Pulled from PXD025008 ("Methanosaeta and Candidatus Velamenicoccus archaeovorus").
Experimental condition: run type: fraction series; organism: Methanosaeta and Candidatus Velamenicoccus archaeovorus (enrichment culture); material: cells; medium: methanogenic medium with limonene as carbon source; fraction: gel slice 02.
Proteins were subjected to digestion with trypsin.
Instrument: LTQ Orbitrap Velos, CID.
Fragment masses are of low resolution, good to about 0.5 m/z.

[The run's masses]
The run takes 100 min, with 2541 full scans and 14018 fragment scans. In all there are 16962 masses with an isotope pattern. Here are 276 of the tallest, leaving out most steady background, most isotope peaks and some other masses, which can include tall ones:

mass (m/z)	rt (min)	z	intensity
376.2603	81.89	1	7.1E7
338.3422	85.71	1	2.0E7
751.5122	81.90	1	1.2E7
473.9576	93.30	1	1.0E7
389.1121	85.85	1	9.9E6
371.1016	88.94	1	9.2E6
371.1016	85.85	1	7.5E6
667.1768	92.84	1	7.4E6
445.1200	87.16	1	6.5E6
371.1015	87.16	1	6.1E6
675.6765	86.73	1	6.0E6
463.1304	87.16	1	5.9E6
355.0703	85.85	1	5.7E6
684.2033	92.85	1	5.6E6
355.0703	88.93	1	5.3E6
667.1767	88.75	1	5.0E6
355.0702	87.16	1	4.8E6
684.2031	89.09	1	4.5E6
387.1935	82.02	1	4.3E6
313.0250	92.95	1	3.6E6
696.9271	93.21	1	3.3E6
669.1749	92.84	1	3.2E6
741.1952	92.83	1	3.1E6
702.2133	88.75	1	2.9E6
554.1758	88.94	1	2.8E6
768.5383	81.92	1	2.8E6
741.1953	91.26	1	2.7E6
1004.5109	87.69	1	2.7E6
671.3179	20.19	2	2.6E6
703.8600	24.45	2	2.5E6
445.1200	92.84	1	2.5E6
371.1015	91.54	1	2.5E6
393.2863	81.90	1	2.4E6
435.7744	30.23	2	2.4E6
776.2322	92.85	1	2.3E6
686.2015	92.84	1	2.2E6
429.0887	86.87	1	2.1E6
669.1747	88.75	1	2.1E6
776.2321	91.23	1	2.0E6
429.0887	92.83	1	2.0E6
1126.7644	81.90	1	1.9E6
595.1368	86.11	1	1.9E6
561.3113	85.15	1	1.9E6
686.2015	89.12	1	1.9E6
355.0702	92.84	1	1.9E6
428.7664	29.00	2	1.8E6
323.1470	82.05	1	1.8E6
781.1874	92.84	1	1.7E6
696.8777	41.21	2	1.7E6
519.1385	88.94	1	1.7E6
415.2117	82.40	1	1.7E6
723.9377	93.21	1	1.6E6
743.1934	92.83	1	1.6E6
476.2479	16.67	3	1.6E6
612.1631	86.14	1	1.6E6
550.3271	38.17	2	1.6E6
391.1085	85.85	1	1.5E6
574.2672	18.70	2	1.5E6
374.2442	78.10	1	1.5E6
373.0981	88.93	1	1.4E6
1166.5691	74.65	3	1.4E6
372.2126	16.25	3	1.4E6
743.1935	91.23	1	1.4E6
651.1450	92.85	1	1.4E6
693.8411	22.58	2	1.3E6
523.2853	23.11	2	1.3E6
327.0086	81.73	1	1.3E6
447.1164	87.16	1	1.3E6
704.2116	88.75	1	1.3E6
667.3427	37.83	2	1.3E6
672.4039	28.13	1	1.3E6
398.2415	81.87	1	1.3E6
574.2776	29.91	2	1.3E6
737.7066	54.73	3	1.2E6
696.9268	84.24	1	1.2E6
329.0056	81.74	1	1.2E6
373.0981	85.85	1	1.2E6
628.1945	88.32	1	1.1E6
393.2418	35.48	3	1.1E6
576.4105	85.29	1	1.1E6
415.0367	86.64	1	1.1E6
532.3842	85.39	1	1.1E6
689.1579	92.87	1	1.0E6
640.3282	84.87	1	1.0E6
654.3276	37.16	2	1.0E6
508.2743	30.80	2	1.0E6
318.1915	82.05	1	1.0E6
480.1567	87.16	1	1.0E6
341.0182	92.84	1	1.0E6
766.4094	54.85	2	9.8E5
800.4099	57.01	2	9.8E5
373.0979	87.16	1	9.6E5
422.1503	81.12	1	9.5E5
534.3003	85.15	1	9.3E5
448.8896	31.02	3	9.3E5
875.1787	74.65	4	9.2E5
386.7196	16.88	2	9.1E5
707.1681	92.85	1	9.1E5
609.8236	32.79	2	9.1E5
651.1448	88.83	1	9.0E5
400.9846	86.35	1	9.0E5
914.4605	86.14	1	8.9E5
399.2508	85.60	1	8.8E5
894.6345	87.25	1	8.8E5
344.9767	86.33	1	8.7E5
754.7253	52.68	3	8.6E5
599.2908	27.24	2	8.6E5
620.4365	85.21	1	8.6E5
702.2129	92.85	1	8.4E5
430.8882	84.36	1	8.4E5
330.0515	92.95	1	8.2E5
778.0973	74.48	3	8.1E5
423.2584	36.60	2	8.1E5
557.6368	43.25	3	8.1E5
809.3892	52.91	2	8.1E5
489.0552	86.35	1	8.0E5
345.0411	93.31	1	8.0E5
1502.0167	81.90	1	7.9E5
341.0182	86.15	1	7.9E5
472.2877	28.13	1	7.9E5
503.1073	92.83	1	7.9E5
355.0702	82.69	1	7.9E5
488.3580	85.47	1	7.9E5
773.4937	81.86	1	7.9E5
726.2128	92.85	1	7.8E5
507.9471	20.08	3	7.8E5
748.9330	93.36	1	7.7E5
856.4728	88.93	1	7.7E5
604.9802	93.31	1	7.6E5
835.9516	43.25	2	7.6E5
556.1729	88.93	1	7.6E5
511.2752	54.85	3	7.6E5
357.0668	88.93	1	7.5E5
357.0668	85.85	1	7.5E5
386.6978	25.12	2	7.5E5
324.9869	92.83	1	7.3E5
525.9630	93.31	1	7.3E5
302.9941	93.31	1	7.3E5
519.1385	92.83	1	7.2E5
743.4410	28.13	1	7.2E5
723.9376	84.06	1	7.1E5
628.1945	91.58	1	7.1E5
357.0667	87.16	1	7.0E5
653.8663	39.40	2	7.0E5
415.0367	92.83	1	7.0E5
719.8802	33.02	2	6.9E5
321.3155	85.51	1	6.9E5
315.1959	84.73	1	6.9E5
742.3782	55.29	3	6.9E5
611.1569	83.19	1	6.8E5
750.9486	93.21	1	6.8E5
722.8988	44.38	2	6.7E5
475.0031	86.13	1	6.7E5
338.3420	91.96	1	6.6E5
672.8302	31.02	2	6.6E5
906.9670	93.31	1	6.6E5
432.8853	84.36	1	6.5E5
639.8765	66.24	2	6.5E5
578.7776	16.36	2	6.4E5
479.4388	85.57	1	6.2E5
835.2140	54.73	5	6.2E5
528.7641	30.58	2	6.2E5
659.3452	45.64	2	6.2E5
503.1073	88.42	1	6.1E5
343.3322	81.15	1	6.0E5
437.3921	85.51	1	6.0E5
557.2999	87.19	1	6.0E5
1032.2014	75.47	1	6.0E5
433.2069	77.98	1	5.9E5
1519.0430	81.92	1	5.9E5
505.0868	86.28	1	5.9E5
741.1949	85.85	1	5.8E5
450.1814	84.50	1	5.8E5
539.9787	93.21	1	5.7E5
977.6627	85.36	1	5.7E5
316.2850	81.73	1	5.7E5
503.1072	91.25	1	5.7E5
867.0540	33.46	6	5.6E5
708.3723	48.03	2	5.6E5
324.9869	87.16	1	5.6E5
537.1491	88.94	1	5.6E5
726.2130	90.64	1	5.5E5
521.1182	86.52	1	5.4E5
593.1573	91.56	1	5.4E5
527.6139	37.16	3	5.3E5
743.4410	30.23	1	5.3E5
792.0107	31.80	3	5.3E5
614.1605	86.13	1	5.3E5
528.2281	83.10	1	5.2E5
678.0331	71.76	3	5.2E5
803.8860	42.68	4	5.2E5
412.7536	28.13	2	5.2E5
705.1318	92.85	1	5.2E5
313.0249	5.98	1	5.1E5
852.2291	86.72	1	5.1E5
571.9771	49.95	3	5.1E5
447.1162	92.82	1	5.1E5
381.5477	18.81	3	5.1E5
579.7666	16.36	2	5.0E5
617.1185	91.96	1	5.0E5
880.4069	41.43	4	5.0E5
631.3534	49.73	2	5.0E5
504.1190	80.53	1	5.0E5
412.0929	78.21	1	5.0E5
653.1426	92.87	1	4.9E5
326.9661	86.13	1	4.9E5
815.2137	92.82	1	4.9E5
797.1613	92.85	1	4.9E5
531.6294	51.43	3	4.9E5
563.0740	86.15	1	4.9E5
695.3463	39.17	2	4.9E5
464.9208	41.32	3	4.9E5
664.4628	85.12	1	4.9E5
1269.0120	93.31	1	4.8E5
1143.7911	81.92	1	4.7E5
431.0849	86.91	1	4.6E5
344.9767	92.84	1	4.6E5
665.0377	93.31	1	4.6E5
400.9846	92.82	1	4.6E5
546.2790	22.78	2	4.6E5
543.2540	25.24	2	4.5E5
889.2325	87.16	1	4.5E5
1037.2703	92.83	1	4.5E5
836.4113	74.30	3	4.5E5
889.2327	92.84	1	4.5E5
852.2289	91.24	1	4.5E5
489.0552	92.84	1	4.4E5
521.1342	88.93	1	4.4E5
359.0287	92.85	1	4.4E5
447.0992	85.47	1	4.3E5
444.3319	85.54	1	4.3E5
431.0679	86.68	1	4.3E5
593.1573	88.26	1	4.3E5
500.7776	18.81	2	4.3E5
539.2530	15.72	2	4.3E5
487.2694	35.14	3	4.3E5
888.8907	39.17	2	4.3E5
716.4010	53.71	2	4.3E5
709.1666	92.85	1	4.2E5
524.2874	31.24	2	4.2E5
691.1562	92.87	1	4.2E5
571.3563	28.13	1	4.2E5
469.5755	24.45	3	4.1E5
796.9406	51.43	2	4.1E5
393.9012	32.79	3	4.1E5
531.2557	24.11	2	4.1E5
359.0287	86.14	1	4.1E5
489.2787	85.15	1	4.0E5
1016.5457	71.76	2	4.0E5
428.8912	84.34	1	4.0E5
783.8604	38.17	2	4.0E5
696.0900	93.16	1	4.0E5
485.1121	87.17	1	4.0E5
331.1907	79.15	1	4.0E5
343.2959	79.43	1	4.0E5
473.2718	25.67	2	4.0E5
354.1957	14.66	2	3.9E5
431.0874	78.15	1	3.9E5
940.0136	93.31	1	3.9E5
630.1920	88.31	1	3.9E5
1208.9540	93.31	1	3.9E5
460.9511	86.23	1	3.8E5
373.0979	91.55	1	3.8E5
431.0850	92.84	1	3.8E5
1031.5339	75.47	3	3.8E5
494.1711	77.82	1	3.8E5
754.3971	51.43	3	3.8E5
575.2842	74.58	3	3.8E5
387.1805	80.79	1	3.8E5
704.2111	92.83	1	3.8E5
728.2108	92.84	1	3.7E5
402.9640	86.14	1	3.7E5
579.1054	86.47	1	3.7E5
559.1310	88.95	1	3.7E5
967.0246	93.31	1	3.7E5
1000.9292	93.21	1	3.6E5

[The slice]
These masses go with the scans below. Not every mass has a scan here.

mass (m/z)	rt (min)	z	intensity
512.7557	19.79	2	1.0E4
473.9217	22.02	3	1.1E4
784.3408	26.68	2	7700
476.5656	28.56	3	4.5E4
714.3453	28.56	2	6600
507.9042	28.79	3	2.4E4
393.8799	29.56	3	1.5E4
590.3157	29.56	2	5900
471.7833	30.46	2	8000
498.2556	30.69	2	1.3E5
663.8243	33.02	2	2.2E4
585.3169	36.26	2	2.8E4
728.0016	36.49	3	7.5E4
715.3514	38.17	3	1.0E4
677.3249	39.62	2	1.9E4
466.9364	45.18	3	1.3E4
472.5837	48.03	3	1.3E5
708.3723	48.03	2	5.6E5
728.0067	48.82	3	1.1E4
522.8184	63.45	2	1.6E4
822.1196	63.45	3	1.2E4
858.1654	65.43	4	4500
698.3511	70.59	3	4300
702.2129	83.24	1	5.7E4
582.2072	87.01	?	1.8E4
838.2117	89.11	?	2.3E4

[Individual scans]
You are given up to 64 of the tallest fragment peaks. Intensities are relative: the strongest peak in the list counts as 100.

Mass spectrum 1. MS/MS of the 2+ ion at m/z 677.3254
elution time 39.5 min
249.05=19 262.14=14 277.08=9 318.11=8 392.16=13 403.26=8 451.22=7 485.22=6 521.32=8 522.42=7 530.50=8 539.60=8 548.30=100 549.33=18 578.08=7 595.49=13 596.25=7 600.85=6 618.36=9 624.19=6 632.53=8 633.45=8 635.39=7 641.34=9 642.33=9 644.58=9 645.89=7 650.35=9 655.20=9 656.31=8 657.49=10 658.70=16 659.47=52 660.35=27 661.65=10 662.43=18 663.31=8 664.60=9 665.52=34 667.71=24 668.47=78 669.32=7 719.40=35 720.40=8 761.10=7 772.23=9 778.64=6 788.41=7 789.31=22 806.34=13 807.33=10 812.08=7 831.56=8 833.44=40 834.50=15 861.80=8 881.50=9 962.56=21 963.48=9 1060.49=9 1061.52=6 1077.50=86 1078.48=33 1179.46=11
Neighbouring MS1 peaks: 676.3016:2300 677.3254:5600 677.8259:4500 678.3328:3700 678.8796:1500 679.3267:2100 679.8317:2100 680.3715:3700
Ranked matches:
1. YLDENGNPYLR (confident, 99%)
Fragment annotation:
b(2): 277.08
b(3): 392.16
y(3): 451.22
b(4): 521.32
y(4): 548.30
y(4)+i: 549.33
b(5): 635.39
y(5): 662.43
y(5)+i: 663.31
parent-H2O^2: 668.47
y(6): 719.40
y(6)+i: 720.40
b(7)-H2O: 788.41
b(7)-NH3: 789.31
b(7): 806.34
y(7): 833.44
y(7)+i: 834.50
y(8): 962.56
y(8)+i: 963.48
y(9)-NH3: 1060.49
y(9)-NH3+i: 1061.52
y(9): 1077.50
y(9)+i: 1078.48
b(10): 1179.46

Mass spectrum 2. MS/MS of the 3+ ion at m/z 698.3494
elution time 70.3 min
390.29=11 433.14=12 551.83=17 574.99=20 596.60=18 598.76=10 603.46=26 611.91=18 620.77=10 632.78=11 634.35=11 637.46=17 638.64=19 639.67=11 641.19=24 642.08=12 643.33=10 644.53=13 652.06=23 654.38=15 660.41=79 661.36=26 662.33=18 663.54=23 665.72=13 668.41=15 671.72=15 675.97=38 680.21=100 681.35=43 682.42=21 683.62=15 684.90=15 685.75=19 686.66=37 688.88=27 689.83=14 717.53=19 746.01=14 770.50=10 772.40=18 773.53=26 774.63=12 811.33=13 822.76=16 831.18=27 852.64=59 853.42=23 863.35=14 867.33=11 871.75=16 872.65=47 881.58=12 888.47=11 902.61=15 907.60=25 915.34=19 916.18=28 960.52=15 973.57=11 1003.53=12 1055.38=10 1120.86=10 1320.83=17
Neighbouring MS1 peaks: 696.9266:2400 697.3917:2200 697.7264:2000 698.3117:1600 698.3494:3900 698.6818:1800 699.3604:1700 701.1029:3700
Ranked matches:
1. N[+0.9840]GM[+15.9949]LPGLYGTVAELGNVQSR (probable, 85%)
Fragment annotation:
y(3): 390.29
b(4): 433.14
b(12)^2: 596.60
y(5): 603.46
b(13)-H2O^2: 652.06
y(6): 660.41
y(6)+i: 661.36
b(14)^2: 717.53
b(15)^2: 746.01
y(7): 773.53
y(7)+i: 774.63
y(16)^2: 831.18
b(17)^2: 852.64
b(8): 863.35
y(8): 902.61
y(9): 973.57
b(13): 1320.83

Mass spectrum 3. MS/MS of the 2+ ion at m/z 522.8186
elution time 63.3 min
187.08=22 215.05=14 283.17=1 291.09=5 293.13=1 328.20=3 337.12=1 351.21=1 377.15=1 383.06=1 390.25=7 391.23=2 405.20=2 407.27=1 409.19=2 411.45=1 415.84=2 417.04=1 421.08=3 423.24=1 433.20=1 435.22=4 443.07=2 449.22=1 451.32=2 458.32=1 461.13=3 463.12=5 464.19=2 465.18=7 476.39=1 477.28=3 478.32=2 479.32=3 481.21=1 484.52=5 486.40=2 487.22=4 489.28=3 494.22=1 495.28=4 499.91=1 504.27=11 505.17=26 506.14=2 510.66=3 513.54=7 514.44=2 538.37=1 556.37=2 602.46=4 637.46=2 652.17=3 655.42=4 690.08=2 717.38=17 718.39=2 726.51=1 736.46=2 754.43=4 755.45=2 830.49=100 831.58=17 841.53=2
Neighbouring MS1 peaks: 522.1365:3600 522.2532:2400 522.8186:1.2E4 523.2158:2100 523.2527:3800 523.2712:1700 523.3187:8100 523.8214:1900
Ranked matches:
1. TILDLVVSGK (confident, 99%)
Fragment annotation:
a(2) or y(2)-NH3: 187.08
b(2): 215.05
y(3): 291.09
b(3): 328.20
y(4): 390.25
y(4)+i: 391.23
y(8)^2: 415.84
y(5): 489.28
b(5): 556.37
y(6): 602.46
b(6): 655.42
y(7): 717.38
y(7)+i: 718.39
b(7)-H2O: 736.46
b(7): 754.43
b(7)+i: 755.45
y(8): 830.49
y(8)+i: 831.58

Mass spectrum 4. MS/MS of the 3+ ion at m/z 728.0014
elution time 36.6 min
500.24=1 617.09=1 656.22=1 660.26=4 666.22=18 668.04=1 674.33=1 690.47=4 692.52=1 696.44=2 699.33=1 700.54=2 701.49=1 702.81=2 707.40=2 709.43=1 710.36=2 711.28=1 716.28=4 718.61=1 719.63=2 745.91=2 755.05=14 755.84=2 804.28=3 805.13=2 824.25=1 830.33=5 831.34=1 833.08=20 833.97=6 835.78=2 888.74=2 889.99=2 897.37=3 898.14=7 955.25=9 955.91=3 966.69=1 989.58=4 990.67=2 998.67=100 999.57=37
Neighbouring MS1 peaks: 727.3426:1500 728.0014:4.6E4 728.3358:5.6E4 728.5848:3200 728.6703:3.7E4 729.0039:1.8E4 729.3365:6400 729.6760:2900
Ranked matches:
1. SVSDEGVEM[+15.9949]ENEDSLTLRR (confident, 99%)
Fragment annotation:
y(17)^3: 666.22
y(11)^2: 690.47
b(13)-H2O^2: 710.36
y(12)-H2O^2: 745.91
y(12)^2: 755.05
y(14)^2: 833.08
y(15)^2: 897.37
y(16)^2: 955.25
y(8): 989.58
y(8)+i: 990.67
y(17)^2: 998.67

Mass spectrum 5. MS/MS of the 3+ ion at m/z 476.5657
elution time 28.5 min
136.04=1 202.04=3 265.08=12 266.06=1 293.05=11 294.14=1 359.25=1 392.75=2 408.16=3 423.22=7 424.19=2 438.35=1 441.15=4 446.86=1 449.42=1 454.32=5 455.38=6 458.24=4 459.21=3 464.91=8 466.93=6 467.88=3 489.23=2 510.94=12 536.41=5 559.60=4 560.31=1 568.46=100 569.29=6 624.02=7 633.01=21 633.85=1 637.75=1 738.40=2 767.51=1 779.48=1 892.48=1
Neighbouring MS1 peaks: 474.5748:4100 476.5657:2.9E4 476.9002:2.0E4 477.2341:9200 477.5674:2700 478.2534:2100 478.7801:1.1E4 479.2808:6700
Ranked matches:
1. YEDIKENITM[+15.9949]R (confident, 99%)
Fragment annotation:
a(2): 265.08
b(2): 293.05
b(3): 408.16
y(3): 423.22
y(3)+i: 424.19
y(7)^2: 454.32
y(8)^2: 510.94
y(4): 536.41
y(9)^2: 568.46
y(10)-H2O^2: 624.02
y(10)^2: 633.01

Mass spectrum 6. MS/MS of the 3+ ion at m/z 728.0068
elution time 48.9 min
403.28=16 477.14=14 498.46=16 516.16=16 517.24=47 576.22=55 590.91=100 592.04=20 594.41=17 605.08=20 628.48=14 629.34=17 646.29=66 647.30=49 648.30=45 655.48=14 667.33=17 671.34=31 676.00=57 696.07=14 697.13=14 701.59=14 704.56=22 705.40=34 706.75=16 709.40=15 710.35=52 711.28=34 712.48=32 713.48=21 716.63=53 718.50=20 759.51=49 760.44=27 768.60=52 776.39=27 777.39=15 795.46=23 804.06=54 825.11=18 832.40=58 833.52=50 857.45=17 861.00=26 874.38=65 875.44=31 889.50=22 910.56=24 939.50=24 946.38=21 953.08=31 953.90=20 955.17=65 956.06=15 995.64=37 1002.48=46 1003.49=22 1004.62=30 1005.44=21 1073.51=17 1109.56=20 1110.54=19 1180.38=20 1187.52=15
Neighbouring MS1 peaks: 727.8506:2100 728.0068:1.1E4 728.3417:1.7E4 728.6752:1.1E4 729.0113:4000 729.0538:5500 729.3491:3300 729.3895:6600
Ranked matches:
1. M[+15.9949]ISEVAGQYNAQDLENEVR (confident, 99%)
Fragment annotation:
y(3): 403.28
b(4): 477.14
b(9)^2: 498.46
y(4): 517.24
b(5): 576.22
b(11)^2: 590.91
y(10)^2: 594.41
b(6)-H2O or y(5)-NH3: 629.34
y(5): 646.29
y(11)^2: 676.00
y(6): 759.51
y(6)+i: 760.44
y(13)^2: 768.60
y(14)^2: 804.06
b(8): 832.40
y(7): 874.38
y(7)+i: 875.44
b(17)^2: 955.17
y(8): 1002.48
y(8)+i: 1003.49
b(18)^2: 1004.62
y(9): 1073.51
b(10): 1109.56
y(10): 1187.52

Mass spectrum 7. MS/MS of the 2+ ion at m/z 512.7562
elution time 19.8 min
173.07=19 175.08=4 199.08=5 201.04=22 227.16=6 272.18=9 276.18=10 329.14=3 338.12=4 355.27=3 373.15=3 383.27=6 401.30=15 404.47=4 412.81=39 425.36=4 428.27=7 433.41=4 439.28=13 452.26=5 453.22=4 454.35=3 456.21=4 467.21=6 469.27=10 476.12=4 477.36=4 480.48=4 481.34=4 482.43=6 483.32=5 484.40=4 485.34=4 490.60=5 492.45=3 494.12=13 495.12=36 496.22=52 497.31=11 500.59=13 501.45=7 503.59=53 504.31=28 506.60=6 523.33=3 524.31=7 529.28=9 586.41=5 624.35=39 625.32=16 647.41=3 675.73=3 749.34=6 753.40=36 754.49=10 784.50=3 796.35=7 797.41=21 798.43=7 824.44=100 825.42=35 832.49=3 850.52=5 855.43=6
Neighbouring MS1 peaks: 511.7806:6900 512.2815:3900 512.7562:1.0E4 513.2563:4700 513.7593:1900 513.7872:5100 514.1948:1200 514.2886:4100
Ranked matches:
1. SLAEQGYTR (confident, 99%)
Fragment annotation:
a(2): 173.07
y(1): 175.08
b(2): 201.04
b(3): 272.18
y(2): 276.18
b(4)-H2O: 383.27
b(4): 401.30
y(7)^2: 412.81
y(3): 439.28
y(8)^2: 469.27
y(4): 496.22
y(4)+i: 497.31
parent-H2O^2: 503.59
b(5): 529.28
b(6): 586.41
y(5): 624.35
y(5)+i: 625.32
b(7): 749.34
y(6): 753.40
y(6)+i: 754.49
y(7): 824.44
y(7)+i: 825.42
b(8)-H2O: 832.49
b(8): 850.52

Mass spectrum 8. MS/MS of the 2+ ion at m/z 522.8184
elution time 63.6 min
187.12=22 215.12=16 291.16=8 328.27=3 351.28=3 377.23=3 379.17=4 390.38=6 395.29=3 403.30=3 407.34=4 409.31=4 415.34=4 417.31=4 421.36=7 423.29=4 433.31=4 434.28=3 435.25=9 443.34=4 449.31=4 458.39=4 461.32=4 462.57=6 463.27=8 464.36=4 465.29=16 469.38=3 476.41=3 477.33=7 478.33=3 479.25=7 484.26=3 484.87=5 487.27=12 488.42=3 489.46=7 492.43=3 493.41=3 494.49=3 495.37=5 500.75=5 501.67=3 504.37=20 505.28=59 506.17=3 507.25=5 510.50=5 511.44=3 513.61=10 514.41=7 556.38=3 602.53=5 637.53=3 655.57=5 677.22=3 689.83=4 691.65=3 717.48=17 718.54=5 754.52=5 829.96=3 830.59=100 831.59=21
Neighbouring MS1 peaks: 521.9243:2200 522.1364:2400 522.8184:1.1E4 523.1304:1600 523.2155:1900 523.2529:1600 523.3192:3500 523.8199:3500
The same precursor as scan 3 and at about the same time. The peaks in common include scan 3's b(6), b(7), y(3), y(4), y(5), y(6), y(7) and y(8).
Ranked matches:
1. TILDLVVSGK (confident, 99%)
Fragment annotation:
a(2) or y(2)-NH3: 187.12
b(2): 215.12
y(3): 291.16
b(3): 328.27
y(4): 390.38
a(4): 415.34
b(4): 443.34
y(5): 489.46
parent-H2O^2: 513.61
b(5): 556.38
y(6): 602.53
b(6)-H2O: 637.53
b(6): 655.57
y(7): 717.48
y(7)+i: 718.54
b(7): 754.52
y(8): 830.59
y(8)+i: 831.59

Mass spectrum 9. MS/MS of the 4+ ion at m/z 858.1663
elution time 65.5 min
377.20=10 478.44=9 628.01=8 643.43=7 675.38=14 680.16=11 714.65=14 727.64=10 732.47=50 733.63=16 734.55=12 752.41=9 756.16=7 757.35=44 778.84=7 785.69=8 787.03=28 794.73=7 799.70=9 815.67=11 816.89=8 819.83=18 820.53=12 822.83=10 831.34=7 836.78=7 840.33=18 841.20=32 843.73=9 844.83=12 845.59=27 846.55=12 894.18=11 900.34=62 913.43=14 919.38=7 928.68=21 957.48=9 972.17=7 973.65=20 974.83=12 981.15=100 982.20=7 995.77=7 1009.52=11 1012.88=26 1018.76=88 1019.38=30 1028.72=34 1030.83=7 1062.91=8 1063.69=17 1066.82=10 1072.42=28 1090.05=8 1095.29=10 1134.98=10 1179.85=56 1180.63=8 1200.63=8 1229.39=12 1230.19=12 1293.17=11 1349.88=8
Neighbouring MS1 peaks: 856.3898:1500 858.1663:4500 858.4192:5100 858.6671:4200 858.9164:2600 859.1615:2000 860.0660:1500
Ranked matches:
1. DGIHGATFSSGELTHESESLSSGAVQIGNAITEK (confident, 99%)
Fragment annotation:
y(3): 377.20
y(6): 675.38
y(7): 732.47
y(7)+i: 733.63
b(15)^2: 756.16
b(24)^3: 787.03
b(16)^2: 820.53
y(8): 845.59
y(8)+i: 846.55
b(27)^3: 900.34
b(18)^2: 928.68
b(29)^3: 957.48
b(19)^2: 972.17
y(9): 973.65
y(9)+i: 974.83
b(30)^3: 981.15
b(31)^3: 1018.76
b(20)^2: 1028.72
b(21)^2 or y(10): 1072.42
b(24)^2: 1179.85
y(12) or y(23)^2: 1200.63
y(24)^2 or b(25)^2: 1229.39
b(26)^2: 1293.17
b(27)^2: 1349.88

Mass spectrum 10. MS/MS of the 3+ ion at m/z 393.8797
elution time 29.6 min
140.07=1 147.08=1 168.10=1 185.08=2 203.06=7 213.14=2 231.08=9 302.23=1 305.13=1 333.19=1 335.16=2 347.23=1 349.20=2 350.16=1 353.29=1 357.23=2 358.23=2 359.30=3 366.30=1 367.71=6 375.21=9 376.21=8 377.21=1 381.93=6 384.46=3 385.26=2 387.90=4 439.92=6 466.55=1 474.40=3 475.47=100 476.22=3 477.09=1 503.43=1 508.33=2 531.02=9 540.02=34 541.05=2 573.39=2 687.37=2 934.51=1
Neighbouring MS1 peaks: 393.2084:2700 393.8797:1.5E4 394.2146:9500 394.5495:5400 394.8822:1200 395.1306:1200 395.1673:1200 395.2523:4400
Ranked matches:
1. TEAFEKDLVK (confident, 99%)
Fragment annotation:
a(2): 203.06
b(2): 231.08
y(3): 359.30
parent-H2O^3: 387.90
y(7)^2: 439.92
y(4): 474.40
y(8)^2: 475.47
y(9)-H2O^2: 531.02
y(9)^2: 540.02

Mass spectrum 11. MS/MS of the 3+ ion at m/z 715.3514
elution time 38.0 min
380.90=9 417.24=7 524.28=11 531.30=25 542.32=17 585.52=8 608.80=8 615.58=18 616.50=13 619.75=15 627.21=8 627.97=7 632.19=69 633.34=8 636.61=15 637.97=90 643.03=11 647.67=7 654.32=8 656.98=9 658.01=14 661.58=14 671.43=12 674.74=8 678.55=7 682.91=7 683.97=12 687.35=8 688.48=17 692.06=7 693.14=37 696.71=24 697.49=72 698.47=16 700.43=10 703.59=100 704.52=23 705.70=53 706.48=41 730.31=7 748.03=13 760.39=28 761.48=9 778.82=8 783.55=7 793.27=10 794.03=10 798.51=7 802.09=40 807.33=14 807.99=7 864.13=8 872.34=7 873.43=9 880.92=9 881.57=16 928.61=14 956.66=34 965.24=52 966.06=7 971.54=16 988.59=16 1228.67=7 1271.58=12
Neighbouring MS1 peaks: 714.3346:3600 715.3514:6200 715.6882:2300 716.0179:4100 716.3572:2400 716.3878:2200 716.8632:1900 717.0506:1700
Ranked matches:
1. GSAPAGTPVM[+15.9949]ASIDIQTNQNR (confident, 99%)
Fragment annotation:
y(6)^2: 380.90
y(3): 417.24
b(7)-H2O: 524.28
y(4): 531.30
b(7): 542.32
y(5): 632.19
y(5)+i: 633.34
b(14)^2: 636.61
b(15)-H2O^2: 683.97
b(15)^2: 693.14
y(12)^2: 703.59
b(16)-H2O^2: 748.03
y(6): 760.39
y(6)+i: 761.48
b(17)-H2O^2: 798.51
y(14)^2: 802.09
b(17)^2: 807.33
y(7): 873.43
y(16)^2: 880.92
b(19)^2: 928.61
y(18)^2: 965.24
y(8)-NH3: 971.54
y(8): 988.59
b(14): 1271.58

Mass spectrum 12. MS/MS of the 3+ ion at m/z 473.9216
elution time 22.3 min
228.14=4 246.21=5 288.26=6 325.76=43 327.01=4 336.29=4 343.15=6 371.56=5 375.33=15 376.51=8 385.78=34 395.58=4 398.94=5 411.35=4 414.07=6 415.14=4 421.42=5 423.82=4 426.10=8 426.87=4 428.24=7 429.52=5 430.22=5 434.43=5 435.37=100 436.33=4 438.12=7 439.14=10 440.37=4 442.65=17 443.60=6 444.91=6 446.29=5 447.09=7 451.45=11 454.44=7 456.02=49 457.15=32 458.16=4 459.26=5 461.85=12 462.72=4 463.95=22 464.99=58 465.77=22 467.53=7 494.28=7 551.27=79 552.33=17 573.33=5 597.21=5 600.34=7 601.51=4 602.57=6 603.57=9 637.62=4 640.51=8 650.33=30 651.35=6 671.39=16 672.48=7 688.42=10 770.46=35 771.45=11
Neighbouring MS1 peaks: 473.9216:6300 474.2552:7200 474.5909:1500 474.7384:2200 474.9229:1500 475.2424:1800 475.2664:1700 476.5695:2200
Ranked matches:
1. TIKGEAAVVGEM[+15.9949]AK (confident, 99%)
Fragment annotation:
y(6)^2: 325.76
b(3): 343.15
y(7)^2: 375.33
b(8)^2: 385.78
b(9)^2: 435.37
b(10)^2: 463.95
y(4): 494.28
y(5): 551.27
y(5)+i: 552.33
b(6): 600.34
y(12)^2: 603.57
y(6): 650.33
y(6)+i: 651.35
b(7): 671.39
b(7)+i: 672.48
b(8): 770.46
b(8)+i: 771.45

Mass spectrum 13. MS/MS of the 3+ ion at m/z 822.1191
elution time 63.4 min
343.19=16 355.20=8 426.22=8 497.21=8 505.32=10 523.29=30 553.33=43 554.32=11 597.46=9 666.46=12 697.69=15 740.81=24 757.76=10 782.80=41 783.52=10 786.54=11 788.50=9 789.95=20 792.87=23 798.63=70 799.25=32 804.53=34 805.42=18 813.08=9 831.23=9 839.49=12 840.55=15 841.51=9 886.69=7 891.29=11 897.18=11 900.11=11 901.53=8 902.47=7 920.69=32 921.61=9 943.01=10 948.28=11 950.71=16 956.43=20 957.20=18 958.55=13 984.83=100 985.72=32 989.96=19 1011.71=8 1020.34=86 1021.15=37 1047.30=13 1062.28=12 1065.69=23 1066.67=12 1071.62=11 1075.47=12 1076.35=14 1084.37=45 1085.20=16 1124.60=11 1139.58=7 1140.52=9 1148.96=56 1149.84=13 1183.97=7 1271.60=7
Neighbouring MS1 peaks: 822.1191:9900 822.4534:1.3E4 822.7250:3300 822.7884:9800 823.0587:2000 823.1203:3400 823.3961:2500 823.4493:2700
Ranked matches:
1. APEQAGAYLGIAEKDGNLIPIPVK (confident, 99%)
Fragment annotation:
y(3): 343.19
b(4): 426.22
b(5): 497.21
y(5): 553.33
y(6): 666.46
y(13)^2: 697.69
b(15)^2: 757.76
y(15)^2: 782.80
b(16)^2: 786.54
b(8): 788.50
y(23)^3: 798.63
y(16)^2: 839.49
b(18)^2: 900.11
b(9): 901.53
y(17)^2: 920.69
y(9): 950.71
b(19)^2 or y(18)^2: 956.43
b(10): 958.55
y(19)^2: 984.83
y(20)^2: 1020.34
y(10): 1065.69
y(10)+i: 1066.67
b(11): 1071.62
y(21)^2: 1084.37
b(12)-H2O: 1124.60
y(22)-H2O^2: 1139.58
y(22)^2: 1148.96
b(13): 1271.60

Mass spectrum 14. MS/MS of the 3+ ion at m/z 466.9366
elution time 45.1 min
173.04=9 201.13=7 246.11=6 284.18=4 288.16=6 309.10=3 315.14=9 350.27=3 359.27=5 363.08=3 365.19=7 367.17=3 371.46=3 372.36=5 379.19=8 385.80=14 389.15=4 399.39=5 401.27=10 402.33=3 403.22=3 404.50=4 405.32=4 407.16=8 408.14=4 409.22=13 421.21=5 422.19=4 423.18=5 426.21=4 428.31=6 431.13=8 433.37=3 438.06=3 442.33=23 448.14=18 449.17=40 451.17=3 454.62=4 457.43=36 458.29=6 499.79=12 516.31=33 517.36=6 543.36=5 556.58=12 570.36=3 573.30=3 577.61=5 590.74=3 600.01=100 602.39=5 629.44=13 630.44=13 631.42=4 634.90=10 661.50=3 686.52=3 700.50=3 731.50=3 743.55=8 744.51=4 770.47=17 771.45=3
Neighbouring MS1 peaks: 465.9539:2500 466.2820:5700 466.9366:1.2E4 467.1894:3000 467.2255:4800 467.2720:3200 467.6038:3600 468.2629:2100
Ranked matches:
1. SIGKESPALDLLR (confident, 99%)
Fragment annotation:
a(2): 173.04
b(2): 201.13
y(2): 288.16
y(5)^2: 315.14
b(8)^2: 385.80
y(7)^2: 399.39
y(3): 401.27
y(3)+i: 402.33
b(9)^2: 442.33
b(10)^2: 499.79
y(4): 516.31
y(4)+i: 517.36
b(11)^2: 556.58
y(11)^2: 600.01
b(6): 602.39
y(5): 629.44
y(6): 700.50
b(8): 770.47
b(8)+i: 771.45

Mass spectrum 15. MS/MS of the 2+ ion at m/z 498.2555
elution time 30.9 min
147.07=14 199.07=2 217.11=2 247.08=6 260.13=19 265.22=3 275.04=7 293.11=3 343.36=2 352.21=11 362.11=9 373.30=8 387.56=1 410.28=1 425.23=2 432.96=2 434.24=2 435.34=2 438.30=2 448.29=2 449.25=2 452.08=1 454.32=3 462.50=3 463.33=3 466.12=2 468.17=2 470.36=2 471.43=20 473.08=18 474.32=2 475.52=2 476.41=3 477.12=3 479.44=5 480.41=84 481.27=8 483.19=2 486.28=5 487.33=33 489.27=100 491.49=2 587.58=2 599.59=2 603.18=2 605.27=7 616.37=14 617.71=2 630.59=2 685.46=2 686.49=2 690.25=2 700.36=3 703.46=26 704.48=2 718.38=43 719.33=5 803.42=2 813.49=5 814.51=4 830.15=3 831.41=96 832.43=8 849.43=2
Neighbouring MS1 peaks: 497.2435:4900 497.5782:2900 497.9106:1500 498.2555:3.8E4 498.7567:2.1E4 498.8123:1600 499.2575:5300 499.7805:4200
Ranked matches:
1. EYSENLIK (confident, 99%)
Fragment annotation:
y(1): 147.07
y(2): 260.13
a(2): 265.22
b(2)-H2O: 275.04
b(2): 293.11
a(3) or y(6)^2: 352.21
b(3)-H2O: 362.11
y(3): 373.30
y(4)-NH3: 470.36
y(4): 487.33
parent-H2O^2: 489.27
b(5)-H2O: 605.27
y(5): 616.37
y(6)-H2O: 685.46
y(6): 703.46
y(6)+i: 704.48
b(6)-H2O: 718.38
b(7)-H2O: 831.41

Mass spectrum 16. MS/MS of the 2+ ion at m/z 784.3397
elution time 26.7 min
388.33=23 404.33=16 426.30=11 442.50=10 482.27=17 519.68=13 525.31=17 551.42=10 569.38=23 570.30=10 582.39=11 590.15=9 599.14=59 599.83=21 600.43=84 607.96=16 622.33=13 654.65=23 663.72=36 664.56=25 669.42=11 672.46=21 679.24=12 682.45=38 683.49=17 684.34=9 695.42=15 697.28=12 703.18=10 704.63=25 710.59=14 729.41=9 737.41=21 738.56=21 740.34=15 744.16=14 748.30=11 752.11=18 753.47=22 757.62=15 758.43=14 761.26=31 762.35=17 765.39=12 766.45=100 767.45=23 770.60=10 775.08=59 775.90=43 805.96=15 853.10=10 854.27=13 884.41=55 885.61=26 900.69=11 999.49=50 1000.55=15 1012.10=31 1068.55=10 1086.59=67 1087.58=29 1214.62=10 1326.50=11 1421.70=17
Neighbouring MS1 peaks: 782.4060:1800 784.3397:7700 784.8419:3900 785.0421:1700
Ranked matches:
1. [-17.0265]-QIEQSDSDYDKEK (confident, 99%)
Fragment annotation:
y(3): 404.33
b(4): 482.27
b(5)-H2O: 551.42
b(5): 569.38
b(5)+i: 570.30
y(10)^2: 607.96
y(11)^2: 672.46
y(5): 682.45
y(5)+i: 683.49
b(7)-H2O: 753.47
parent-H2O^2: 775.08
y(7): 884.41
y(8): 999.49
y(8)+i: 1000.55
y(9)-H2O: 1068.55
y(9): 1086.59
y(9)+i: 1087.58
y(10): 1214.62
b(12): 1421.70

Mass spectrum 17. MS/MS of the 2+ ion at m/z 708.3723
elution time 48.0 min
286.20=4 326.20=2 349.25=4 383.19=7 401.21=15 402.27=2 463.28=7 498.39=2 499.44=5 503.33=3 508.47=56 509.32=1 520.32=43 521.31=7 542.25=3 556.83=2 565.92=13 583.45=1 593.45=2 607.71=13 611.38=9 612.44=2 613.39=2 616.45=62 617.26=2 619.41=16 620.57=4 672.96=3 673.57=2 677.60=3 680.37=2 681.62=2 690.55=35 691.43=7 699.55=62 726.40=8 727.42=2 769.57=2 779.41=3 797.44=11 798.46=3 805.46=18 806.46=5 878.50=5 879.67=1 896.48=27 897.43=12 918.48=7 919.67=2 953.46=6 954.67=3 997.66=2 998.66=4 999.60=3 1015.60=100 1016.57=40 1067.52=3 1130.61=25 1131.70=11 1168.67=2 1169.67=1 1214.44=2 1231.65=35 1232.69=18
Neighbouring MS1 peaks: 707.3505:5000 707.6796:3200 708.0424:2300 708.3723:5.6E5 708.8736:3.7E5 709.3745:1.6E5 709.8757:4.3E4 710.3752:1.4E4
Ranked matches:
1. AITDPLDAVGNTTK (confident, 99%)
Fragment annotation:
b(3): 286.20
y(3): 349.25
b(4)-H2O: 383.19
b(4): 401.21
b(4)+i: 402.27
y(4): 463.28
b(5): 498.39
y(5)-NH3: 503.33
y(10)^2: 508.47
y(5): 520.32
y(5)+i: 521.31
y(11)^2: 565.92
b(6)-H2O: 593.45
b(6): 611.38
b(6)+i: 612.44
y(12)^2: 616.45
y(6): 619.41
y(6)+i: 620.57
y(13)^2: 672.96
y(7): 690.55
y(7)+i: 691.43
parent-H2O^2: 699.55
b(7): 726.40
b(7)+i: 727.42
b(8)-H2O: 779.41
b(8): 797.44
b(8)+i: 798.46
y(8): 805.46
y(8)+i: 806.46
b(9)-H2O: 878.50
b(9)-H2O+i: 879.67
b(9): 896.48
b(9)+i: 897.43
y(9): 918.48
y(9)+i: 919.67
b(10): 953.46
y(10)-H2O: 997.66
y(10): 1015.60
y(10)+i: 1016.57
b(11): 1067.52
y(11): 1130.61
y(11)+i: 1131.70
b(12): 1168.67
b(12)+i: 1169.67
y(12): 1231.65
y(12)+i: 1232.69

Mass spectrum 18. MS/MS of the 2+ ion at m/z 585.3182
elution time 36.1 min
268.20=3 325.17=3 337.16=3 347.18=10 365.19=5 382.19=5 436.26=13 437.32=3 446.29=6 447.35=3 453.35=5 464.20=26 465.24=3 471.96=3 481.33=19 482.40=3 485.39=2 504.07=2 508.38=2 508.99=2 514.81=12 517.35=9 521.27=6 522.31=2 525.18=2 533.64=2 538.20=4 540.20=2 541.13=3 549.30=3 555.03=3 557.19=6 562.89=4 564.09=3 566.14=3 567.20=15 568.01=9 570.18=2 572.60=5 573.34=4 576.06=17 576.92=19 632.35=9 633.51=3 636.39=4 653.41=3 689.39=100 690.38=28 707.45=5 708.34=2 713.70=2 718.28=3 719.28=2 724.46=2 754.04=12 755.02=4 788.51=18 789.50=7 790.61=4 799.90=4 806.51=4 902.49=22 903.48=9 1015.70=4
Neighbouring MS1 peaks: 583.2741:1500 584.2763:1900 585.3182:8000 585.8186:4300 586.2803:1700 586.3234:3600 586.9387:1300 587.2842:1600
Ranked matches:
1. GPLNVGDAVTAR (confident, 99%)
Fragment annotation:
b(3): 268.20
y(3): 347.18
b(4)-NH3: 365.19
b(4): 382.19
y(4): 446.29
a(5): 453.35
b(5)-NH3: 464.20
b(5)-NH3+i: 465.24
b(5): 481.33
b(5)+i: 482.40
y(5): 517.35
b(6)-NH3: 521.27
b(6)-NH3+i: 522.31
y(6): 632.35
y(6)+i: 633.51
b(7)-NH3: 636.39
b(7): 653.41
y(7): 689.39
y(7)+i: 690.38
b(8)-NH3: 707.45
b(8)-NH3+i: 708.34
b(8): 724.46
y(8): 788.51
y(8)+i: 789.50
b(9)-NH3: 806.51
y(9): 902.49
y(9)+i: 903.48

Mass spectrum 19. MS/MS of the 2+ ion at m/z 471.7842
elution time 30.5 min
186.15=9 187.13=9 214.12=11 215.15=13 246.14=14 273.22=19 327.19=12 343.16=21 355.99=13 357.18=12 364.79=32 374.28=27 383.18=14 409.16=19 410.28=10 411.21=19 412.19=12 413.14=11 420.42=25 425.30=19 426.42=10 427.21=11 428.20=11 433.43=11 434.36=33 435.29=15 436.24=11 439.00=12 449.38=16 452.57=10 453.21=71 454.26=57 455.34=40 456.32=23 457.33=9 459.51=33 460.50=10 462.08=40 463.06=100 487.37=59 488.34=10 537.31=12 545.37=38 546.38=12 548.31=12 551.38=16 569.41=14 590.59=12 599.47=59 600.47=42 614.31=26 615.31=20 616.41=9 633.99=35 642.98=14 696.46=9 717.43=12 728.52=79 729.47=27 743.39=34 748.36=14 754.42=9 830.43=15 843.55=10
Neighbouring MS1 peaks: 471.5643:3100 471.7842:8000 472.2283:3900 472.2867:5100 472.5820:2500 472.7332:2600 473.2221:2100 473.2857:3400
Ranked matches:
1. VDQIIQVK (confident, 99%)
Fragment annotation:
a(2): 187.13
b(2): 215.15
y(2): 246.14
b(3): 343.16
y(6)^2: 364.79
y(3): 374.28
parent-H2O^2: 463.06
y(4): 487.37
y(4)+i: 488.34
b(5)-H2O: 551.38
b(5): 569.41
y(5): 600.47
y(6): 728.52
y(6)+i: 729.47
y(7): 843.55

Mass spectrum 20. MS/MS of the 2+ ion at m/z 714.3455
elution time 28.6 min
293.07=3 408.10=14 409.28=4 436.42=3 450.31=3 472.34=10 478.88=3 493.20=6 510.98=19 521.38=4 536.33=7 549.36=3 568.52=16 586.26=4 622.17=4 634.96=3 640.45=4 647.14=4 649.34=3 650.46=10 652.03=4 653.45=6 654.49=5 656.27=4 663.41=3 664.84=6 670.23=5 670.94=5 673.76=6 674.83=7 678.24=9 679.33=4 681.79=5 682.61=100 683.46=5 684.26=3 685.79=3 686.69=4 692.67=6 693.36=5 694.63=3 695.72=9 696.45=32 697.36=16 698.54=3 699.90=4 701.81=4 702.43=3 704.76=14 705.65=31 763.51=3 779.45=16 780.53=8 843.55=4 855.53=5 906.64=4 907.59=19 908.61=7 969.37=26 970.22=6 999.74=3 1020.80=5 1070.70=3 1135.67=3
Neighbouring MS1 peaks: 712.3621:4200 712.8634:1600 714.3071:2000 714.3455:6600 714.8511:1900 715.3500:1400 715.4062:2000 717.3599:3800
Same neutral mass as scan 5, at another charge and at about the same time. Shared peaks include that scan's b(2), b(3), y(4), y(8)^2 and y(9)^2.
Ranked matches:
1. YEDIKENITM[+15.9949]R (confident, 98%)
Fragment annotation:
b(2): 293.07
b(3): 408.10
b(3)+i: 409.28
a(4): 493.20
y(8)^2: 510.98
b(4): 521.38
y(4): 536.33
y(9)^2: 568.52
b(5): 649.34
y(5): 650.46
parent-H2O^2: 705.65
y(6): 779.45
y(6)+i: 780.53
y(7): 907.59
y(7)+i: 908.61
y(9): 1135.67

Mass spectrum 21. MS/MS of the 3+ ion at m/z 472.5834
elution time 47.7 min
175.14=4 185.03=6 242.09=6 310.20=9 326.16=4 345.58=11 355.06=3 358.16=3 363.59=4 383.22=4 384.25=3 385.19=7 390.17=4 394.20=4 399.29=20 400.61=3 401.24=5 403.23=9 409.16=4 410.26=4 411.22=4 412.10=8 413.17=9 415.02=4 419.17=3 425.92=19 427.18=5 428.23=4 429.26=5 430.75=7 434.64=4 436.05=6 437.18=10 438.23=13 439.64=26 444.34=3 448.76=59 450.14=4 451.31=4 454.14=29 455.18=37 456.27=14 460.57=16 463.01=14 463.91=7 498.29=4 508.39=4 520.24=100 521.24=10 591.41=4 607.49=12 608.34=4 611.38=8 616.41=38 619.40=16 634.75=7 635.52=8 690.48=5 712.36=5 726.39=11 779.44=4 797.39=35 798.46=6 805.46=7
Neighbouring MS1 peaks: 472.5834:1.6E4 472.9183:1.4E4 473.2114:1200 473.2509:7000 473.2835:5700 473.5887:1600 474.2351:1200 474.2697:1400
The same neutral mass as scan 17, in a different charge state and at about the same time. Shared peaks include scan 17's b(7), b(8), y(5), y(6), y(7), y(8), y(10)^2 and y(12)^2.
Ranked matches:
1. AITDPLDAVGNTTK (confident, 99%)
Fragment annotation:
y(6)^2: 310.20
y(7)^2: 345.58
b(4)-H2O: 383.22
b(8)^2: 399.29
b(4): 401.24
y(8)^2: 403.23
b(9)^2: 448.76
b(5): 498.29
y(10)^2: 508.39
y(5): 520.24
y(5)+i: 521.24
y(12)-H2O^2: 607.49
b(6): 611.38
y(12)^2: 616.41
y(6): 619.40
y(7): 690.48
b(7): 726.39
b(8)-H2O: 779.44
b(8): 797.39
b(8)+i: 798.46
y(8): 805.46

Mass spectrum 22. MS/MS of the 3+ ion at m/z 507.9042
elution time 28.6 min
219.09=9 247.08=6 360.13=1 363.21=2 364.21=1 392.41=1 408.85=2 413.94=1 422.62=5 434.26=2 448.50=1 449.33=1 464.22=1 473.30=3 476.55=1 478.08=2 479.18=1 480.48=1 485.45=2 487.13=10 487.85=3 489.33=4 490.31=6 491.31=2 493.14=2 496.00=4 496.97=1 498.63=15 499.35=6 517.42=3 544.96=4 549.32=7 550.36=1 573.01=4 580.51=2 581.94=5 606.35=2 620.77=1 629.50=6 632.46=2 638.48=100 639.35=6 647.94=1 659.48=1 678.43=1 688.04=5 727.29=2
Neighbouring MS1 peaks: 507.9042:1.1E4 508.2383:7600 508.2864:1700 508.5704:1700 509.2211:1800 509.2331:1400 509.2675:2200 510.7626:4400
Ranked matches:
1. FVLEHM[+15.9949]AEDASTR (confident, 99%)
Fragment annotation:
a(2): 219.09
b(2): 247.08
y(3): 363.21
y(4): 434.26
b(8)^2: 487.13
b(4): 489.33
y(9)^2: 517.42
b(9)^2: 544.96
y(5): 549.32
y(5)+i: 550.36
y(10)^2: 581.94
y(11)^2: 638.48
y(12)^2: 688.04

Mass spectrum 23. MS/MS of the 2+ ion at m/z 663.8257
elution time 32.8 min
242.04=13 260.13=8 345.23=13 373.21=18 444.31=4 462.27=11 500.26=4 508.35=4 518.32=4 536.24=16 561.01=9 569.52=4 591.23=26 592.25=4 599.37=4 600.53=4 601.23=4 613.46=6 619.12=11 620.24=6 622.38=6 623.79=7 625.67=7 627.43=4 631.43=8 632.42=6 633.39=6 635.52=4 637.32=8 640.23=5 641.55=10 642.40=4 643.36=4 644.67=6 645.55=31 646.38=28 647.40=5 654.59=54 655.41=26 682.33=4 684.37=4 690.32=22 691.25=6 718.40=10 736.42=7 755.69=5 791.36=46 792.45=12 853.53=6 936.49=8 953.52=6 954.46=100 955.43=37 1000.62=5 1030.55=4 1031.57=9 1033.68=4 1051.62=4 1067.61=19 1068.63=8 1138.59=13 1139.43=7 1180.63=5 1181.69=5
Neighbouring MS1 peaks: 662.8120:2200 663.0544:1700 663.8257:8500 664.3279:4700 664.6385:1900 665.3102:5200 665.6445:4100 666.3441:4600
Ranked matches:
1. STAIYTVEDAEK (confident, 99%)
Fragment annotation:
b(3)-H2O: 242.04
b(3): 260.13
a(4): 345.23
b(4): 373.21
y(4)-H2O: 444.31
y(4): 462.27
a(5): 508.35
b(5)-H2O: 518.32
b(5): 536.24
y(10)-H2O^2: 561.01
y(5): 591.23
y(5)+i: 592.25
b(6): 637.32
parent-H2O^2: 654.59
y(6): 690.32
y(6)+i: 691.25
b(7)-H2O: 718.40
b(7): 736.42
y(7): 791.36
y(7)+i: 792.45
y(8)-H2O: 936.49
y(8): 954.46
y(8)+i: 955.43
b(10): 1051.62
y(9): 1067.61
y(9)+i: 1068.63
y(10): 1138.59
y(10)+i: 1139.43
b(11): 1180.63
b(11)+i: 1181.69

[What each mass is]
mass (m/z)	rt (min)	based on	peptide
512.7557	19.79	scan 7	SLAEQGYTR
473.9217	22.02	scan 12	TIKGEAAVVGEM[+15.9949]AK
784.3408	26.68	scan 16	[-17.0265]-QIEQSDSDYDKEK
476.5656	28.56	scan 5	YEDIKENITM[+15.9949]R
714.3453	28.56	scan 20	YEDIKENITM[+15.9949]R
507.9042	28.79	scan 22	FVLEHM[+15.9949]AEDASTR
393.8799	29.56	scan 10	TEAFEKDLVK
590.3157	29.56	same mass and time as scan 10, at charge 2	TEAFEKDLVK
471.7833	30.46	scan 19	VDQIIQVK
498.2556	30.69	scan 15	EYSENLIK
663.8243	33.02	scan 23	STAIYTVEDAEK
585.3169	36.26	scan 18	GPLNVGDAVTAR
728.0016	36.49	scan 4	SVSDEGVEM[+15.9949]ENEDSLTLRR
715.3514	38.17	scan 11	GSAPAGTPVM[+15.9949]ASIDIQTNQNR
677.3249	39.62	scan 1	YLDENGNPYLR
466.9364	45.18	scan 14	SIGKESPALDLLR
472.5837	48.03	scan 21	AITDPLDAVGNTTK
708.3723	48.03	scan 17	AITDPLDAVGNTTK
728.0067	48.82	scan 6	M[+15.9949]ISEVAGQYNAQDLENEVR
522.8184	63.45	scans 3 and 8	TILDLVVSGK
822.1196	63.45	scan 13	APEQAGAYLGIAEKDGNLIPIPVK
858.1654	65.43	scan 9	DGIHGATFSSGELTHESESLSSGAVQIGNAITEK
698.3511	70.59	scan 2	N[+0.9840]GM[+15.9949]LPGLYGTVAELGNVQSR
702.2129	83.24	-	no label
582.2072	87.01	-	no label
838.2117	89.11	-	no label